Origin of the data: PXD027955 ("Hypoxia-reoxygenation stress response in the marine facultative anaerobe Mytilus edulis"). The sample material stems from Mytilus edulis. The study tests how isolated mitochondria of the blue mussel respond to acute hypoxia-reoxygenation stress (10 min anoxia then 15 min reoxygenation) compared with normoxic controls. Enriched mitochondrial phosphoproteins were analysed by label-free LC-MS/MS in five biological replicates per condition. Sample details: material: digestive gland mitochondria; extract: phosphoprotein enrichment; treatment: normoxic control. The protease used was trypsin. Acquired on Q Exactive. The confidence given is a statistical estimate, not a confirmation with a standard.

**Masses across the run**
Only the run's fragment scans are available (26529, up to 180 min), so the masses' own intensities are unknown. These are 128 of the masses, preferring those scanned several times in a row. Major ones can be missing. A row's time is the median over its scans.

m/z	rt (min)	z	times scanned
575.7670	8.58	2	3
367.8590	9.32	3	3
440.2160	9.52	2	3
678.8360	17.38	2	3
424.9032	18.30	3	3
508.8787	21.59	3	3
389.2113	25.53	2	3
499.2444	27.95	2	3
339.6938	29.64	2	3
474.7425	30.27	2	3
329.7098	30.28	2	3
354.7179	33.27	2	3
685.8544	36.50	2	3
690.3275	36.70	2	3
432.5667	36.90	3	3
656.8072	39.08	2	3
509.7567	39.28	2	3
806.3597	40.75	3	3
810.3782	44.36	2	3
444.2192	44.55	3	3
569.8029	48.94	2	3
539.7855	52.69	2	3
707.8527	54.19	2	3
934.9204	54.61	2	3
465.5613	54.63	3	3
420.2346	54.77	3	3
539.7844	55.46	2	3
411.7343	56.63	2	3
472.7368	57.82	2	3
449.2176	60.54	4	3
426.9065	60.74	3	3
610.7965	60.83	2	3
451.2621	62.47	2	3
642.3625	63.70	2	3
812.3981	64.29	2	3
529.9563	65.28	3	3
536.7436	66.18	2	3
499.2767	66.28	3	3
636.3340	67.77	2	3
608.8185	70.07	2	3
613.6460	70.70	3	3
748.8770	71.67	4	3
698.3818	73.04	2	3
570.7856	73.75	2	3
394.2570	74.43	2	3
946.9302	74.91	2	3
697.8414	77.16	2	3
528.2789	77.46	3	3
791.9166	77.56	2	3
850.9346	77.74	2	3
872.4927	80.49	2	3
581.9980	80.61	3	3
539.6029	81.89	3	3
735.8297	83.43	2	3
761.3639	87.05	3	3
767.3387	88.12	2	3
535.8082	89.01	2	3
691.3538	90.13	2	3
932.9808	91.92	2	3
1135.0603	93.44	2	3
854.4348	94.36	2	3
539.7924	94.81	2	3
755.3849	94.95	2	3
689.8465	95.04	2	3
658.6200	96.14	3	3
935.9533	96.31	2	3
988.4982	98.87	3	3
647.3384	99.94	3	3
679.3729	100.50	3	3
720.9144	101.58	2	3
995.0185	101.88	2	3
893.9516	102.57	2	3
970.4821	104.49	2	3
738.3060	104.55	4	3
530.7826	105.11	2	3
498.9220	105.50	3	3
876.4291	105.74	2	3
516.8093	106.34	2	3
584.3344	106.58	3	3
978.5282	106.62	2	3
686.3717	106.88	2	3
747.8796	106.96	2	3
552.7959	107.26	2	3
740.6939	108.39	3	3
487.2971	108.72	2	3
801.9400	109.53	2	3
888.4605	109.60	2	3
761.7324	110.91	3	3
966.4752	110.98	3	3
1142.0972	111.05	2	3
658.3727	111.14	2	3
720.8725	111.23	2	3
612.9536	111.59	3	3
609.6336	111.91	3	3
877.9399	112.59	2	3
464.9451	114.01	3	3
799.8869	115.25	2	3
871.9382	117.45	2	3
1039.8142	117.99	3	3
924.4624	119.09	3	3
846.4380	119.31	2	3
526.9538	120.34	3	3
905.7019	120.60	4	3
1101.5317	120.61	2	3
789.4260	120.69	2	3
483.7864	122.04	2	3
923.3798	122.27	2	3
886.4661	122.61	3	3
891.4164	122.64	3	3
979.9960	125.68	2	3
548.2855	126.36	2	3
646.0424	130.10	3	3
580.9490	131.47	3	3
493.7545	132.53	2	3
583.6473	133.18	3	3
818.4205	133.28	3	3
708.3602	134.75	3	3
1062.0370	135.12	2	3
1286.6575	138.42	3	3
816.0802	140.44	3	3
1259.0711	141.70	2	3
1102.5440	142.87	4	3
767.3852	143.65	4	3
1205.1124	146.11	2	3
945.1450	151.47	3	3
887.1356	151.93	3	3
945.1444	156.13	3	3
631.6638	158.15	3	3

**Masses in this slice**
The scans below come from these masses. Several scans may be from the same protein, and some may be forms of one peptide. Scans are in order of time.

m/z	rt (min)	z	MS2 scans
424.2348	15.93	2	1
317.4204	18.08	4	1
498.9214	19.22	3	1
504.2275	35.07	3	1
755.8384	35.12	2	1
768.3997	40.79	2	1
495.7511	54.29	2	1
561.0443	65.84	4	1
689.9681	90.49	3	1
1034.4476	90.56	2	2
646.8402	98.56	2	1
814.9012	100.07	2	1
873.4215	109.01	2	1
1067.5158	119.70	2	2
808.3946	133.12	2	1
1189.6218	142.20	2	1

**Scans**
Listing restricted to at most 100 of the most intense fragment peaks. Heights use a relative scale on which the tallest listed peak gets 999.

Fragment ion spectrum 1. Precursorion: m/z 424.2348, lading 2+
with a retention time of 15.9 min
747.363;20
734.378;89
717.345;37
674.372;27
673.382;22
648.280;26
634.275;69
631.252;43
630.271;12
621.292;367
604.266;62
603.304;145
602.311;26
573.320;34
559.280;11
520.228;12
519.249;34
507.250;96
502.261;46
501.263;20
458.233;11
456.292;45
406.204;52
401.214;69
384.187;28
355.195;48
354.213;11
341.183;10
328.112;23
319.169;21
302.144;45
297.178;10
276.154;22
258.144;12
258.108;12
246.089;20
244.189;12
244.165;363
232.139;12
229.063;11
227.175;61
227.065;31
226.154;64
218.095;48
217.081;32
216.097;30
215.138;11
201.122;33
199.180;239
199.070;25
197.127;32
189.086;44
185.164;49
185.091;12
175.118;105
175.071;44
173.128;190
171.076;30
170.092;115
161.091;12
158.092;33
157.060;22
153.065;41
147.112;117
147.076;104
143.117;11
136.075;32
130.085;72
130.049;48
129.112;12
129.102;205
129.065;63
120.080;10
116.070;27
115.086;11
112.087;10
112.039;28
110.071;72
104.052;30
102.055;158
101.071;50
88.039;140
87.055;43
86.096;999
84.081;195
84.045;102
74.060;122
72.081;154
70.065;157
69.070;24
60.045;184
Fragment assignments: [(60.045, "S immonium"), (74.060, "T immonium"), (86.096, "L/I immonium"), (87.055, "N immonium"), (112.087, "R-NH3 immonium"), (129.112, "R immonium"), (158.092, "y1-NH3"), (175.118, "y1"), (199.180, "a2"), (227.175, "b2"), (232.139, "y2"), (302.144, "y3-NH3"), (319.169, "y3"), (406.204, "y4"), (507.250, "y5"), (604.266, "y6-NH3"), (621.292, "y6"), (717.345, "y7-NH3"), (734.378, "y7")]
First choice: ILNTSSGR
Probability: 0.99
Close rivals: none close

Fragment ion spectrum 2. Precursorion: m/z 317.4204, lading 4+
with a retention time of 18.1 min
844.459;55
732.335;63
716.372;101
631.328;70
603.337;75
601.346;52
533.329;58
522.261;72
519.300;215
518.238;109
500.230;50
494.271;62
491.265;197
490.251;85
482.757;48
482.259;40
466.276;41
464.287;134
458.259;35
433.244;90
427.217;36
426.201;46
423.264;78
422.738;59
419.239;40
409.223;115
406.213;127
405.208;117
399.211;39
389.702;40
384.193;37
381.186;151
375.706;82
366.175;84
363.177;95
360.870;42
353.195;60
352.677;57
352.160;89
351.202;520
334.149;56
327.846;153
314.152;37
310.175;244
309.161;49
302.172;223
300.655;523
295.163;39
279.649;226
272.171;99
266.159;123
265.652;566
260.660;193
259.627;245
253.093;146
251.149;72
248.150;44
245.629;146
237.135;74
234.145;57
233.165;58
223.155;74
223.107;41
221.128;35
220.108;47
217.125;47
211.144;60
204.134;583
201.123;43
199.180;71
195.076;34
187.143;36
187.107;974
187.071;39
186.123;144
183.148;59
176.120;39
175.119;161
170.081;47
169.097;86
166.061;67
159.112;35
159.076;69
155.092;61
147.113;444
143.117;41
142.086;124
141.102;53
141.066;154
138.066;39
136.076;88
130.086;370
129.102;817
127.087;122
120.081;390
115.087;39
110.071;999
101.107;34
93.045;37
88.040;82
Fragment assignments: [(88.040, "D immonium"), (101.107, "K immonium"), (110.071, "H immonium"), (120.081, "F immonium"), (129.102, "y1-H2O"), (130.086, "y1-NH3"), (147.113, "y1"), (159.076, "a2"), (186.123, "y2-H2O"), (187.071, "b2"), (187.107, "y2-NH3"), (201.123, "y5^3+"), (204.134, "y2"), (327.846, "y8^3+"), (351.202, "y3"), (352.160, "int DVH"), (360.870, "y9^3+"), (366.175, "int DHI"), (381.186, "int HKD"), (399.211, "y10^3+"), (422.738, "y7^2+"), (464.287, "y4"), (482.259, "y8-H2O^2+"), (482.757, "y8-NH3^2+"), (491.265, "y8^2+"), (494.271, "int KDHI"), (601.346, "y5"), (716.372, "y6"), (844.459, "y7")]
First choice: ADVHKDHIFGK
Probability: 0.99
Close rivals: none close

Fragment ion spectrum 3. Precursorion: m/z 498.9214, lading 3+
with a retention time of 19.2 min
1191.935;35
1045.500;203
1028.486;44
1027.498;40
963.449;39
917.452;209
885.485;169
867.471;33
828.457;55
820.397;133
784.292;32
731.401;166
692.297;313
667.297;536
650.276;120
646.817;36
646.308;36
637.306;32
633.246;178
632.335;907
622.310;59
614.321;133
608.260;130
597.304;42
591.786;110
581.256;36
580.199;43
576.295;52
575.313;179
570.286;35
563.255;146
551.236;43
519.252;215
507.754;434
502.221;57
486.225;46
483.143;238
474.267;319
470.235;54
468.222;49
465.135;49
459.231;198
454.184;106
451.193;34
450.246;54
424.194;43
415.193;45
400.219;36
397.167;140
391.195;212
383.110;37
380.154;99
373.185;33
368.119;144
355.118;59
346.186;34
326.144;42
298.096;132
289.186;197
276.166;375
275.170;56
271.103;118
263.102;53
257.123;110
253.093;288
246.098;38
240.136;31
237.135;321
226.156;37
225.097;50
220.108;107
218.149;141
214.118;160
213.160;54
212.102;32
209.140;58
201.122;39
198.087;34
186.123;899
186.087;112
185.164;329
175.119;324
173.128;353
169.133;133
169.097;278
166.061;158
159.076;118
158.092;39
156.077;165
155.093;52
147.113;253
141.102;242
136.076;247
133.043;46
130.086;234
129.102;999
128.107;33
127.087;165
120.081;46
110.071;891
Fragment assignments: [(110.071, "H immonium"), (129.102, "y1-H2O"), (130.086, "y1-NH3"), (133.043, "C(cam) immonium"), (147.113, "y1"), (186.123, "a2"), (201.122, "y2-NH3"), (214.118, "b2"), (218.149, "y2"), (257.123, "int GQA"), (289.186, "y3"), (355.118, "int HC(+57.02)G"), (397.167, "int VHC(+57.02)"), (400.219, "y4-NH3"), (450.246, "b4"), (454.184, "int VHC(+57.02)G"), (474.267, "y5"), (575.313, "y6"), (591.786, "y12^2+"), (614.321, "y7-H2O"), (632.335, "y7"), (650.276, "b6-NH3"), (667.297, "b6"), (731.401, "y8"), (828.457, "y9"), (867.471, "y10-H2O"), (885.485, "y10"), (1027.498, "y11-H2O"), (1028.486, "y11-NH3"), (1045.500, "y11")]
First choice: NVVHC(+57.02)GPVGTGQAAK
Probability: 0.99
Close rivals: none close

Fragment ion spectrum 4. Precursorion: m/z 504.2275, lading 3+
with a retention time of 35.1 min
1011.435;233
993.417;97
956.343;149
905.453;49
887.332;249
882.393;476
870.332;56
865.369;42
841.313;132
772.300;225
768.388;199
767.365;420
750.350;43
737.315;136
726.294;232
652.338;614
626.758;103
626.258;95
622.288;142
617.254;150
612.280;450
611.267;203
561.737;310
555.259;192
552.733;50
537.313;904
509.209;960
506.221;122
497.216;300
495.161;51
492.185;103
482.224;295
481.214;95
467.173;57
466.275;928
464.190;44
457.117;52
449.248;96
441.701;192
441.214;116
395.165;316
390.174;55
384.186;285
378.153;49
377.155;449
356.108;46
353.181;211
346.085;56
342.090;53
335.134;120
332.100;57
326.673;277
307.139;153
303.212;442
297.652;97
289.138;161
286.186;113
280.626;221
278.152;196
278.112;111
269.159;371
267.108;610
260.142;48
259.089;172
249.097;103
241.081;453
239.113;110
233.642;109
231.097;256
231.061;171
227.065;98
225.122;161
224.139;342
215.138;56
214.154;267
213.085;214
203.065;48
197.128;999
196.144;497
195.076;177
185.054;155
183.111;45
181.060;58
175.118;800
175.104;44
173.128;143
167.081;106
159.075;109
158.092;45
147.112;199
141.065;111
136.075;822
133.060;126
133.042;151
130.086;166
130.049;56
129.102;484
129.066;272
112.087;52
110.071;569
Fragment assignments: [(112.087, "R-NH3 immonium"), (136.075, "Y immonium"), (158.092, "y1-NH3"), (175.118, "y1"), (203.065, "int DD-CO"), (214.154, "a2"), (224.139, "b2-H2O"), (225.122, "b2-NH3"), (231.061, "int DD"), (231.097, "int EE-CO"), (233.642, "y3^2+"), (241.081, "int EE-H2O"), (259.089, "int EE"), (269.159, "y4^2+"), (286.186, "y2-NH3"), (303.212, "y2"), (326.673, "y5^2+"), (346.085, "int DDD"), (353.181, "b3-H2O"), (384.186, "y6^2+"), (441.701, "y7^2+"), (449.248, "y3-NH3"), (466.275, "y3"), (482.224, "b4-H2O"), (497.216, "y8-H2O^2+"), (506.221, "y8^2+"), (537.313, "y4"), (561.737, "y9-H2O^2+"), (611.267, "b5-H2O"), (626.258, "y10-H2O^2+"), (626.758, "y10-H2O^2+ isotope"), (652.338, "y5"), (726.294, "b6-H2O"), (767.365, "y6"), (841.313, "b7-H2O"), (865.369, "y7-NH3"), (882.393, "y7"), (956.343, "b8-H2O"), (993.417, "y8-H2O"), (1011.435, "y8")]
First choice: QLEEEDDDAYKR
Probability: 0.99
Close rivals: none close
Probable second peptide in the scan: HEQNIDC(+57.02)GGGYMK (3+, m/z 503.55): y1 147.112, b2 267.108, y2 278.152, b3 395.165, y3 441.214, b4 509.209, y5 555.259, y6 612.280, b5 622.288, b6 737.315, y8 887.332

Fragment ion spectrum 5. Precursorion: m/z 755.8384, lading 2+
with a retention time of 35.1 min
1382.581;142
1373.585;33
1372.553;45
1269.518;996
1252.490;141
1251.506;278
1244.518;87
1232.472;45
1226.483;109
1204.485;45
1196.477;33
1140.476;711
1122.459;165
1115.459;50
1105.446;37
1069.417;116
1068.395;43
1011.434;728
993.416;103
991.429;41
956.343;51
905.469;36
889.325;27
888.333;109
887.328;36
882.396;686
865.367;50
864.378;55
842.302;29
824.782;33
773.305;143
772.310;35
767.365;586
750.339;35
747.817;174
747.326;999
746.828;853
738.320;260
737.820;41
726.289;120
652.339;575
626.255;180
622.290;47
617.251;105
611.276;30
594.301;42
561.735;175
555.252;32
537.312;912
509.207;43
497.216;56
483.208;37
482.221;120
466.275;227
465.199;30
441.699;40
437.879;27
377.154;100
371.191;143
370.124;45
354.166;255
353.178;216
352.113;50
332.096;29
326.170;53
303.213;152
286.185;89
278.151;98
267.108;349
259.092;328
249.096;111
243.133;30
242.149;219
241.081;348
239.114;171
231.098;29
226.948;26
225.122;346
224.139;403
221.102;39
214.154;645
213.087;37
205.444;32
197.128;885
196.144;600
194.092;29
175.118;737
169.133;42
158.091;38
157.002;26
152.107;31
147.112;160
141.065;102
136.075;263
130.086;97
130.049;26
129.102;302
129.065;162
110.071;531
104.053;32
The same neutral mass as scan 4, in a different charge state and at about the same time. Shared peaks include scan 4's y2, y3, y4, y5, y6, y7, y7^2+ and y8.
Fragment assignments: [(136.075, "Y immonium"), (158.091, "y1-NH3"), (175.118, "y1"), (214.154, "a2"), (224.139, "b2-H2O"), (225.122, "b2-NH3"), (231.098, "int EE-CO"), (241.081, "int EE-H2O"), (242.149, "b2"), (243.133, "int LE"), (259.092, "int EE"), (286.185, "y2-NH3"), (303.213, "y2"), (353.178, "b3-H2O"), (354.166, "b3-NH3"), (371.191, "b3"), (441.699, "y7^2+"), (466.275, "y3"), (482.221, "b4-H2O"), (483.208, "b4-NH3"), (497.216, "y8-H2O^2+"), (537.312, "y4"), (561.735, "y9-H2O^2+"), (626.255, "y10-H2O^2+"), (652.339, "y5"), (726.289, "b6-H2O"), (746.828, "precursor-H2O^2+"), (747.326, "precursor-NH3^2+"), (750.339, "y6-NH3"), (767.365, "y6"), (842.302, "b7-NH3"), (864.378, "y7-H2O"), (865.367, "y7-NH3"), (882.396, "y7"), (956.343, "b8-H2O"), (993.416, "y8-H2O"), (1011.434, "y8"), (1122.459, "y9-H2O"), (1140.476, "y9"), (1251.506, "y10-H2O"), (1252.490, "y10-NH3"), (1269.518, "y10")]
First choice: QLEEEDDDAYKR
Probability: 0.99
Close rivals: none close

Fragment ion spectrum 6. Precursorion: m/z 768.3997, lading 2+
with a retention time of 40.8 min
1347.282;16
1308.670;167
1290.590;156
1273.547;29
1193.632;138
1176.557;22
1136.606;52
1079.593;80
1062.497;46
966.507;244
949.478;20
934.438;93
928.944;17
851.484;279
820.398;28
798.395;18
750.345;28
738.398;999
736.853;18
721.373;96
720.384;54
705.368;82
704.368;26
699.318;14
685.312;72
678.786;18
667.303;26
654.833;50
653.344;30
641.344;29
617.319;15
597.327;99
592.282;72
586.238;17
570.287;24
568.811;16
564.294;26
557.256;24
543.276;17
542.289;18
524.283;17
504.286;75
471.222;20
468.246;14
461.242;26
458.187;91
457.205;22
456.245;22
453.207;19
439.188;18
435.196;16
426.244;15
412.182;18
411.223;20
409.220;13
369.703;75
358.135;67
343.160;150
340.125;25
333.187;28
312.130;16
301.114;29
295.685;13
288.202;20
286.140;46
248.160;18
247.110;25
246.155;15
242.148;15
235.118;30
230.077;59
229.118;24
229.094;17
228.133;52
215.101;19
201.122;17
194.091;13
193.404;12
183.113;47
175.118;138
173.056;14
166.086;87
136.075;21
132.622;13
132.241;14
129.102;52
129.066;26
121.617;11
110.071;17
Fragment assignments: [(110.071, "H immonium"), (129.066, "b2"), (173.056, "int DG"), (175.118, "y1"), (201.122, "int LD-CO"), (215.101, "int VD"), (228.133, "b3"), (229.118, "int LD"), (230.077, "int DGG"), (235.118, "int PH"), (286.140, "int AVD"), (343.160, "b4"), (426.244, "y7^2+"), (439.188, "b6-H2O"), (457.205, "b6"), (504.286, "y4"), (542.289, "a7"), (568.811, "y10^2+"), (570.287, "b7"), (597.327, "y11^2+"), (641.344, "y5"), (654.833, "y12^2+"), (667.303, "b8-H2O"), (685.312, "b8"), (704.368, "y13^2+"), (720.384, "y6-H2O"), (721.373, "y6-NH3"), (738.398, "y6"), (798.395, "b9"), (851.484, "y7"), (949.478, "y8-NH3"), (966.507, "y8"), (1079.593, "y9"), (1136.606, "y10"), (1193.632, "y11"), (1308.670, "y12")]
First choice: GAVDGGLDIPHSNKR
Probability: 0.99
Close rivals: none close

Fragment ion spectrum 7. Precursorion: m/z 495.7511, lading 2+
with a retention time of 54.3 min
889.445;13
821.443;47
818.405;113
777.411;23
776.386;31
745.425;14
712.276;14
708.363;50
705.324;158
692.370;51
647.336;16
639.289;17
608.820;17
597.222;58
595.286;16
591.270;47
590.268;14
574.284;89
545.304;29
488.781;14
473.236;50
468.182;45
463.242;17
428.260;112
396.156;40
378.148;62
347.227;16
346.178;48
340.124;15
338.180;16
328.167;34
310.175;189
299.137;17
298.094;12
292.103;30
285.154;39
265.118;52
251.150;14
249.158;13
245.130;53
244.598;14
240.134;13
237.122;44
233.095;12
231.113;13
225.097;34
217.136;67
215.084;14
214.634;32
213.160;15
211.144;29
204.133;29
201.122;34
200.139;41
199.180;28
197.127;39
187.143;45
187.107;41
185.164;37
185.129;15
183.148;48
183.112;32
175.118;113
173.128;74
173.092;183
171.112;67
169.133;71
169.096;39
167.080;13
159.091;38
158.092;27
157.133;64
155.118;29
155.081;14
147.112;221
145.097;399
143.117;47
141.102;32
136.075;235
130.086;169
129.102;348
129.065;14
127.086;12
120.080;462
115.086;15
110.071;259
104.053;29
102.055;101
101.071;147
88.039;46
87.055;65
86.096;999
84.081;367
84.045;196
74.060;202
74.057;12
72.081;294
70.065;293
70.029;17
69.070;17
Fragment assignments: [(74.060, "a1"), (84.081, "K-NH3 immonium"), (86.096, "L/I immonium"), (104.053, "M immonium"), (129.102, "y1-H2O"), (130.086, "y1-NH3"), (136.075, "Y immonium"), (145.097, "a2"), (147.112, "y1"), (155.081, "b2-H2O"), (173.092, "b2"), (310.175, "y2"), (328.167, "int IMT-H2O"), (346.178, "int IMT"), (378.148, "int MTY-H2O"), (396.156, "int MTY"), (473.236, "y3"), (574.284, "y4"), (705.324, "y5"), (818.405, "y6"), (889.445, "y7")]
First choice: TAIMTYYK
Probability: 0.99
Close rivals: none close

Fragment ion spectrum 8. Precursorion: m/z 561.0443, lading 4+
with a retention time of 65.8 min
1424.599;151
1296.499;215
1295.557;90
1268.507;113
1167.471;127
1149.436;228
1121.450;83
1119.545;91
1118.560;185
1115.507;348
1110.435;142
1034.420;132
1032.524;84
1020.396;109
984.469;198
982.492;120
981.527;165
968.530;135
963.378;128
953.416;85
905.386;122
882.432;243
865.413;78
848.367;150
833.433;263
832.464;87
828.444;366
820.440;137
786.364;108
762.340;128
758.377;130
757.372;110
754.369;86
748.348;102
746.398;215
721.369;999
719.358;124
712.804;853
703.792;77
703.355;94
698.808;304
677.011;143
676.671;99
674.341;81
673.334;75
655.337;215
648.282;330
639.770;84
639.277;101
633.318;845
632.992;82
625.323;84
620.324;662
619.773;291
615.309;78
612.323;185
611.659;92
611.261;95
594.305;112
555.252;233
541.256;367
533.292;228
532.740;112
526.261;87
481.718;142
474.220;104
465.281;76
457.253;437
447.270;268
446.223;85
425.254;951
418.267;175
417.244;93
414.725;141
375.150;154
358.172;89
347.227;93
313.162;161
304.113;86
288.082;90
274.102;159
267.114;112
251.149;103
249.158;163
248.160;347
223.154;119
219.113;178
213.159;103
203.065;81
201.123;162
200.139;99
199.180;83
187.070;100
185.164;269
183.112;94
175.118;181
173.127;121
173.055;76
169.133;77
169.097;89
Fragment assignments: [(175.118, "y1"), (223.154, "a2"), (251.149, "b2"), (447.270, "b4-H2O"), (465.281, "b4"), (526.261, "y4"), (594.305, "b5-H2O"), (612.323, "b5"), (615.309, "y10-NH3^2+"), (625.323, "y5"), (674.341, "y11^2+"), (754.369, "y6"), (758.377, "y13^2+"), (865.413, "y7-NH3"), (882.432, "y7"), (1118.560, "y9")]
First choice: HIITM(+15.99)LPATQHVQEVYTSR selected as M+1
Probability: 0.90
Close rivals: none close

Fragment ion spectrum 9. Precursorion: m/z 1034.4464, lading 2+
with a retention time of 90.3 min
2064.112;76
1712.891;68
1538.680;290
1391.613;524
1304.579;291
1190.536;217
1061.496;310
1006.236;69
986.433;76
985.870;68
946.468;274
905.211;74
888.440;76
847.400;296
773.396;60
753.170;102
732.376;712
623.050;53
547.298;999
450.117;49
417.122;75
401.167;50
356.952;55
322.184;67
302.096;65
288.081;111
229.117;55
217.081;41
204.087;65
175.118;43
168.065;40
Fragment assignments: [(175.118, "y1"), (229.117, "b2"), (288.081, "int DGD"), (302.096, "int GDE"), (322.184, "y2"), (401.167, "b4"), (417.122, "int DGDE"), (547.298, "y5"), (732.376, "y7"), (847.400, "y8"), (946.468, "y9"), (1061.496, "y10"), (1190.536, "y11"), (1304.579, "y12"), (1391.613, "y13"), (1538.680, "y14")]
First choice: IDGDEFSNEDVDGQPGAFR
Probability: 0.99
Close rivals: none close

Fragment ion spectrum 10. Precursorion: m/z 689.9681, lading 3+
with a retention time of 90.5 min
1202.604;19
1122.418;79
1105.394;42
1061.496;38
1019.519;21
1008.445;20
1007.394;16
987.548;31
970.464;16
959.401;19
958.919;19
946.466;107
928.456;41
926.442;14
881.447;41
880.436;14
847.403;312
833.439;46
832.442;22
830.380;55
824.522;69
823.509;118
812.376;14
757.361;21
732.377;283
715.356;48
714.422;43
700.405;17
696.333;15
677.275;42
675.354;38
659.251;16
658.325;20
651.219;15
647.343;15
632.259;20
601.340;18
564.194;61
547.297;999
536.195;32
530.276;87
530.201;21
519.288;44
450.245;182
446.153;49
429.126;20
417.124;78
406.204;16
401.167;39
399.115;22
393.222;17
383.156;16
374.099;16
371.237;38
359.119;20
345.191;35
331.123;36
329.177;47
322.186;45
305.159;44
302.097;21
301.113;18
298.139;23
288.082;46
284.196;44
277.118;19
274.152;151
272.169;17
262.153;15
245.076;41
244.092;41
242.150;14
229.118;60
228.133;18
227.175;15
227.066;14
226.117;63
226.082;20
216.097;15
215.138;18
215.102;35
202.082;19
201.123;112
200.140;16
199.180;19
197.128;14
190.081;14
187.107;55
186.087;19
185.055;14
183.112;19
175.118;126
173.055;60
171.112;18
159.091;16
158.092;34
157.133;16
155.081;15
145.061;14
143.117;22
Same neutral mass as scan 9, in a different charge state and at about the same time. Shared peaks include that scan's b4, y1, y2, y5, y7, y8, y9 and y10.
Fragment assignments: [(145.061, "int DG-CO"), (155.081, "int PG"), (158.092, "y1-NH3"), (173.055, "int DG"), (175.118, "y1"), (186.087, "int GQ"), (187.107, "int DV-CO"), (201.123, "a2"), (202.082, "int SN"), (215.102, "int DV"), (216.097, "int NE-CO"), (226.082, "int NE-H2O"), (226.117, "int QP"), (227.066, "int DE-H2O"), (229.118, "b2"), (244.092, "int NE"), (245.076, "int DE"), (274.152, "y5^2+"), (277.118, "int EF"), (288.082, "int DGD"), (301.113, "int DGQ"), (302.097, "int GDE"), (305.159, "y2-NH3"), (322.186, "y2"), (331.123, "int SNE"), (359.119, "int NED"), (383.156, "b4-H2O"), (393.222, "y3"), (401.167, "b4"), (417.124, "int DGDE"), (446.153, "int SNED"), (450.245, "y4"), (530.276, "y5-NH3"), (547.297, "y5"), (658.325, "y6-NH3"), (675.354, "y6"), (677.275, "b6"), (715.356, "y7-NH3"), (732.377, "y7"), (830.380, "y8-NH3"), (847.403, "y8"), (928.456, "y9-H2O"), (946.466, "y9"), (1007.394, "b9"), (1061.496, "y10"), (1105.394, "b10-NH3"), (1122.418, "b10")]
First choice: IDGDEFSNEDVDGQPGAFR
Probability: 0.99
Close rivals: none close

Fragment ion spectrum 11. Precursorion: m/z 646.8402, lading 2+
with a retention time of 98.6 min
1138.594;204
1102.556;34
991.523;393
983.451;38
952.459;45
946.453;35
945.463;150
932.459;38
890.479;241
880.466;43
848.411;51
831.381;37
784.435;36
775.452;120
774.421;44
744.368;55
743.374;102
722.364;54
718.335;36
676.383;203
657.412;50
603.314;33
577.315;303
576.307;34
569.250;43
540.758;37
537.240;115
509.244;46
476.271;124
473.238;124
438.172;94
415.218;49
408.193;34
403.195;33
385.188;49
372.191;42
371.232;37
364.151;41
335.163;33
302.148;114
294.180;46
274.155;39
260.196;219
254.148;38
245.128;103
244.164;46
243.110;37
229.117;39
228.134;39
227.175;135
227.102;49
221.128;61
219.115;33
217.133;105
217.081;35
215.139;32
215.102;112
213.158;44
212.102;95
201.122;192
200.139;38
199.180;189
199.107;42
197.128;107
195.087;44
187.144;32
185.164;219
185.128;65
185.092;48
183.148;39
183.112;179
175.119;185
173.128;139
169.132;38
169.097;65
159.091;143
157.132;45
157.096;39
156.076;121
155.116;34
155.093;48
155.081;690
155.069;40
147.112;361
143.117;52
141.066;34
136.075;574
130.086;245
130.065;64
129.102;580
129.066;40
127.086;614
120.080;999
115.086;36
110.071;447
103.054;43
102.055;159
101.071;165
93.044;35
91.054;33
Fragment assignments: [(102.055, "E immonium"), (120.080, "F immonium"), (127.086, "a2"), (129.102, "y1-H2O"), (130.086, "y1-NH3"), (147.112, "y1"), (155.081, "b2"), (173.128, "int VT-CO"), (183.112, "int VT-H2O"), (201.122, "int VT"), (215.102, "int DV"), (217.081, "int TD"), (217.133, "int PF-CO"), (245.128, "int PF"), (260.196, "y2"), (274.155, "a3"), (302.148, "b3"), (364.151, "int FTD"), (371.232, "y3-H2O"), (385.188, "b4-H2O"), (403.195, "b4"), (415.218, "int TDVV"), (476.271, "y4"), (577.315, "y5"), (676.383, "y6"), (775.452, "y7"), (890.479, "y8"), (991.523, "y9"), (1138.594, "y10")]
First choice: GPFTDVVTSELK
Probability: 0.99
Close rivals: none close

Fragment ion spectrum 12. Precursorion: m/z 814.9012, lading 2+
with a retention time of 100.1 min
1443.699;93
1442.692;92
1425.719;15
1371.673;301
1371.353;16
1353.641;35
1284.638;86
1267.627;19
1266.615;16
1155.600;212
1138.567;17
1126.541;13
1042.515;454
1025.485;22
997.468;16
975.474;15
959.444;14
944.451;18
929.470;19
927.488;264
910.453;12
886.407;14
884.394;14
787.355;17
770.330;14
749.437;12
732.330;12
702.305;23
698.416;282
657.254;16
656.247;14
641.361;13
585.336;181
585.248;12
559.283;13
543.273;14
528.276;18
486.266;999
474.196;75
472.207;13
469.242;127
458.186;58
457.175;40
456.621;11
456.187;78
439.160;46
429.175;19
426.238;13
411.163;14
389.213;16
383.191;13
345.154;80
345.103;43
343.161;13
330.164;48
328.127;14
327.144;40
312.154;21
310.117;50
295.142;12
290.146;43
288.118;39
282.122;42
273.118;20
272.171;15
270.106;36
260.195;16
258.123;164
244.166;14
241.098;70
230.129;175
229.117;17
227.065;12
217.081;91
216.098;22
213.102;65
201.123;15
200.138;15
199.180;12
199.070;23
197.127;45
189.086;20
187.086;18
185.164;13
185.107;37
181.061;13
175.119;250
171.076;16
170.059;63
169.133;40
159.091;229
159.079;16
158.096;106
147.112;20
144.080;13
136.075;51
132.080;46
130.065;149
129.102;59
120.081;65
Fragment assignments: [(159.091, "W immonium"), (169.133, "int VP-CO"), (175.119, "y1"), (189.086, "int SE-CO"), (197.127, "int VP"), (199.070, "int SE-H2O"), (201.123, "int ID-CO"), (217.081, "int SE"), (229.117, "int ID"), (230.129, "a2"), (258.123, "b2"), (270.106, "int ASE-H2O"), (273.118, "y2-NH3"), (288.118, "int ASE"), (290.146, "y2"), (312.154, "int PVD"), (327.144, "b3-H2O"), (330.164, "int SEI"), (343.161, "int IDN"), (345.103, "int DND"), (345.154, "b3"), (389.213, "y3"), (456.187, "b4-H2O"), (458.186, "int IDND"), (469.242, "y4-NH3"), (474.196, "b4"), (486.266, "y4"), (585.336, "y5"), (698.416, "y6"), (702.305, "b6"), (910.453, "y8-NH3"), (927.488, "y8"), (1025.485, "y9-NH3"), (1042.515, "y9"), (1138.567, "y10-NH3"), (1155.600, "y10"), (1284.638, "y11"), (1371.673, "y12")]
First choice: WASEIDNDLVPVDR
Probability: 0.99
Close rivals: none close

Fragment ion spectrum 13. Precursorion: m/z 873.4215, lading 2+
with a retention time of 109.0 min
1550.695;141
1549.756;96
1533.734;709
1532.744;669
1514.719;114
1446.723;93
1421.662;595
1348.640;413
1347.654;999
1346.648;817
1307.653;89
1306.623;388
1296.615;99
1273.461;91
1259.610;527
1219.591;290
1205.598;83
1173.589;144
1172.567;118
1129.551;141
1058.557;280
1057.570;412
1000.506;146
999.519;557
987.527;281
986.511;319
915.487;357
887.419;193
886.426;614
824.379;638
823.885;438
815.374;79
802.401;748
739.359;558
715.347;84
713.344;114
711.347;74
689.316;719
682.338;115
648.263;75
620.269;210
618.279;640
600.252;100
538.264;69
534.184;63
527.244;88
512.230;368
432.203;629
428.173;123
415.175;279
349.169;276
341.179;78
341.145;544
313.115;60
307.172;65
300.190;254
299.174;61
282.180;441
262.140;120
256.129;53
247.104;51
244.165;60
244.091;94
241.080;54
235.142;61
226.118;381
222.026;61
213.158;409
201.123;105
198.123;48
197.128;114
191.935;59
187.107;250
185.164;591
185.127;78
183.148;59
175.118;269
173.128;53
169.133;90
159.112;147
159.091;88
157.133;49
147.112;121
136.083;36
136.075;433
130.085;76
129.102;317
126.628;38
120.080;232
Fragment assignments: [(120.080, "F immonium"), (129.102, "y1-H2O"), (130.085, "y1-NH3"), (136.075, "Y immonium"), (147.112, "y1"), (169.133, "a2"), (197.128, "b2"), (262.140, "y2"), (307.172, "b3-H2O"), (341.145, "int PQD"), (349.169, "y3"), (428.173, "int PQDS"), (512.230, "y4"), (527.244, "b5"), (648.263, "int PQDSGY"), (682.338, "y6"), (739.359, "y7"), (815.374, "y15-NH3^2+"), (823.885, "y15^2+"), (824.379, "y15^2+ isotope"), (886.426, "y8"), (999.519, "y9"), (1219.591, "y11"), (1306.623, "y12"), (1421.662, "y13")]
First choice: VPQDSGYLFGGLYSDK
Probability: 0.99
Close rivals: none close

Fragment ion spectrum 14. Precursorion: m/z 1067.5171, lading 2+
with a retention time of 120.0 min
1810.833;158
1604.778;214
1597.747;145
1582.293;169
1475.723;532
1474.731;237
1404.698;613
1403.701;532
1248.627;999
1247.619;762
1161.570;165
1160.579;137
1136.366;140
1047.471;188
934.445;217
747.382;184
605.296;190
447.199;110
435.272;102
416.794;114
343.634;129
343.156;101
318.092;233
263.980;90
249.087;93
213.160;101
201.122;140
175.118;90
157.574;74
Fragment assignments: no assignments
First choice: no confident match

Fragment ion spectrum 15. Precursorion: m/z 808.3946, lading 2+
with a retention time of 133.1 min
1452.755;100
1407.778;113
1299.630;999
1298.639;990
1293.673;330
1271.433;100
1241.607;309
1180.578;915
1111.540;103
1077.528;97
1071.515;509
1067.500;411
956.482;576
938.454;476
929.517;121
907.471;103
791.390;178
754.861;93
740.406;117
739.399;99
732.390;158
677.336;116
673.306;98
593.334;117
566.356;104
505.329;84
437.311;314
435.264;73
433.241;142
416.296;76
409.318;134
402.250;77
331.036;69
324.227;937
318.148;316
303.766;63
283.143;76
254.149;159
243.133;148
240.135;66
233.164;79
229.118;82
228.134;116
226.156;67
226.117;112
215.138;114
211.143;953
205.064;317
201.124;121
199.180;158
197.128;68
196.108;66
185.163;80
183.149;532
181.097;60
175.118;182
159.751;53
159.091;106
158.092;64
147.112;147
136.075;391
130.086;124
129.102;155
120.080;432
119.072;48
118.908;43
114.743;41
Fragment assignments: [(120.080, "F immonium"), (158.092, "y1-NH3"), (175.118, "y1"), (205.064, "b2"), (228.134, "int GIG"), (254.149, "b3-CH4SO"), (318.148, "b3"), (435.264, "y3"), (593.334, "y5"), (740.406, "y6"), (938.454, "y8-H2O"), (956.482, "y8"), (1071.515, "y9"), (1241.607, "y11"), (1298.639, "y12")]
First choice: M(+15.99)GIGGLDSEFSAIFR
Probability: 0.99
Close rivals: none close
Probable second peptide in the scan: LPLIIEFTQESAQK (2+, m/z 808.95): y1 147.112, b2 211.143, b3 324.227, y4 433.241, b4 437.311, y7 791.390, y9 1067.500, y10 1180.578, y11 1293.673

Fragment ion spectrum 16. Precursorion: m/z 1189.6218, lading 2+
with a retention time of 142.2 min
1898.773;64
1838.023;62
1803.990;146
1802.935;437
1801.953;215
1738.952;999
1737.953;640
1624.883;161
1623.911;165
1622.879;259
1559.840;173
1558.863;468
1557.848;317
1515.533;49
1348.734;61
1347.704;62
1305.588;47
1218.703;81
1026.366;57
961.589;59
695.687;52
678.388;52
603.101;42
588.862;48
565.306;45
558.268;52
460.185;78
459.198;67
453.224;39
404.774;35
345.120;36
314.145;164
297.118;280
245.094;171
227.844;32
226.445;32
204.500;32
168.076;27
Fragment assignments: no assignments
First choice: no peptide assigned

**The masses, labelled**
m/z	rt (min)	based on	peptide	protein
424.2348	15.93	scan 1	ILNTSSGR	3-hydroxyisobutyrate dehydrogenase (A0A8S3VNM0)
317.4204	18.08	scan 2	ADVHKDHIFGK	RP-L5e (A0A8S3U208)
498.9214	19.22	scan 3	NVVHC(+57.02)GPVGTGQAAK	3-hydroxyisobutyrate dehydrogenase (A0A8S3VNM0)
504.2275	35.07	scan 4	QLEEEDDDAYKR	RP-L5e (A0A8S3U208)
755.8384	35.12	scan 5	QLEEEDDDAYKR	RP-L5e (A0A8S3U208)
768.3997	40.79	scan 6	GAVDGGLDIPHSNKR	RP-L5e (A0A8S3U208)
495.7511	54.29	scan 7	TAIMTYYK	MACPF domain-containing protein (A0A8S3VGB3)
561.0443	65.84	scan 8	HIITM(+15.99)LPATQHVQEVYTSR selected as M+1	3-hydroxyisobutyrate dehydrogenase (A0A8S3VNM0)
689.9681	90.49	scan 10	IDGDEFSNEDVDGQPGAFR	RP-L5e (A0A8S3U208)
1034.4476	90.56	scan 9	IDGDEFSNEDVDGQPGAFR	RP-L5e (A0A8S3U208)
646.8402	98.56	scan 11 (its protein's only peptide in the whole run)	GPFTDVVTSELK	VAPA (A0A8S3PYA0) (rests on one peptide)
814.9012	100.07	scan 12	WASEIDNDLVPVDR	MACPF domain-containing protein (A0A8S3VGB3)
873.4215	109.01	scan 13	VPQDSGYLFGGLYSDK	MACPF domain-containing protein (A0A8S3VGB3)
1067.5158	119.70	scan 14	unknown	-
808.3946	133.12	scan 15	M(+15.99)GIGGLDSEFSAIFR	Vesicle-fusing ATPase (A0A8S3VEG0)
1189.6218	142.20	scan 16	unknown	-

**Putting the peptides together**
- Scans 1, 3 and 8: 3 peptides of 3-hydroxyisobutyrate dehydrogenase (MEDL_69258, A0A8S3VNM0). These scans cover residues 62-80, 160-174 and 208-215 of its 302 residues.
- Scans 2, 4, 5, 6, 9 and 10: 4 peptides of RP-L5e (MEDL_49987, A0A8S3U208). These scans cover residues 29-47, 69-83, 94-104 and 112-123 of its 339 residues.
- Scans 7, 12 and 13: 3 peptides of MACPF domain-containing protein (MEDL_68029, A0A8S3VGB3). These scans cover residues 296-309, 340-347 and 474-489 of its 705 residues.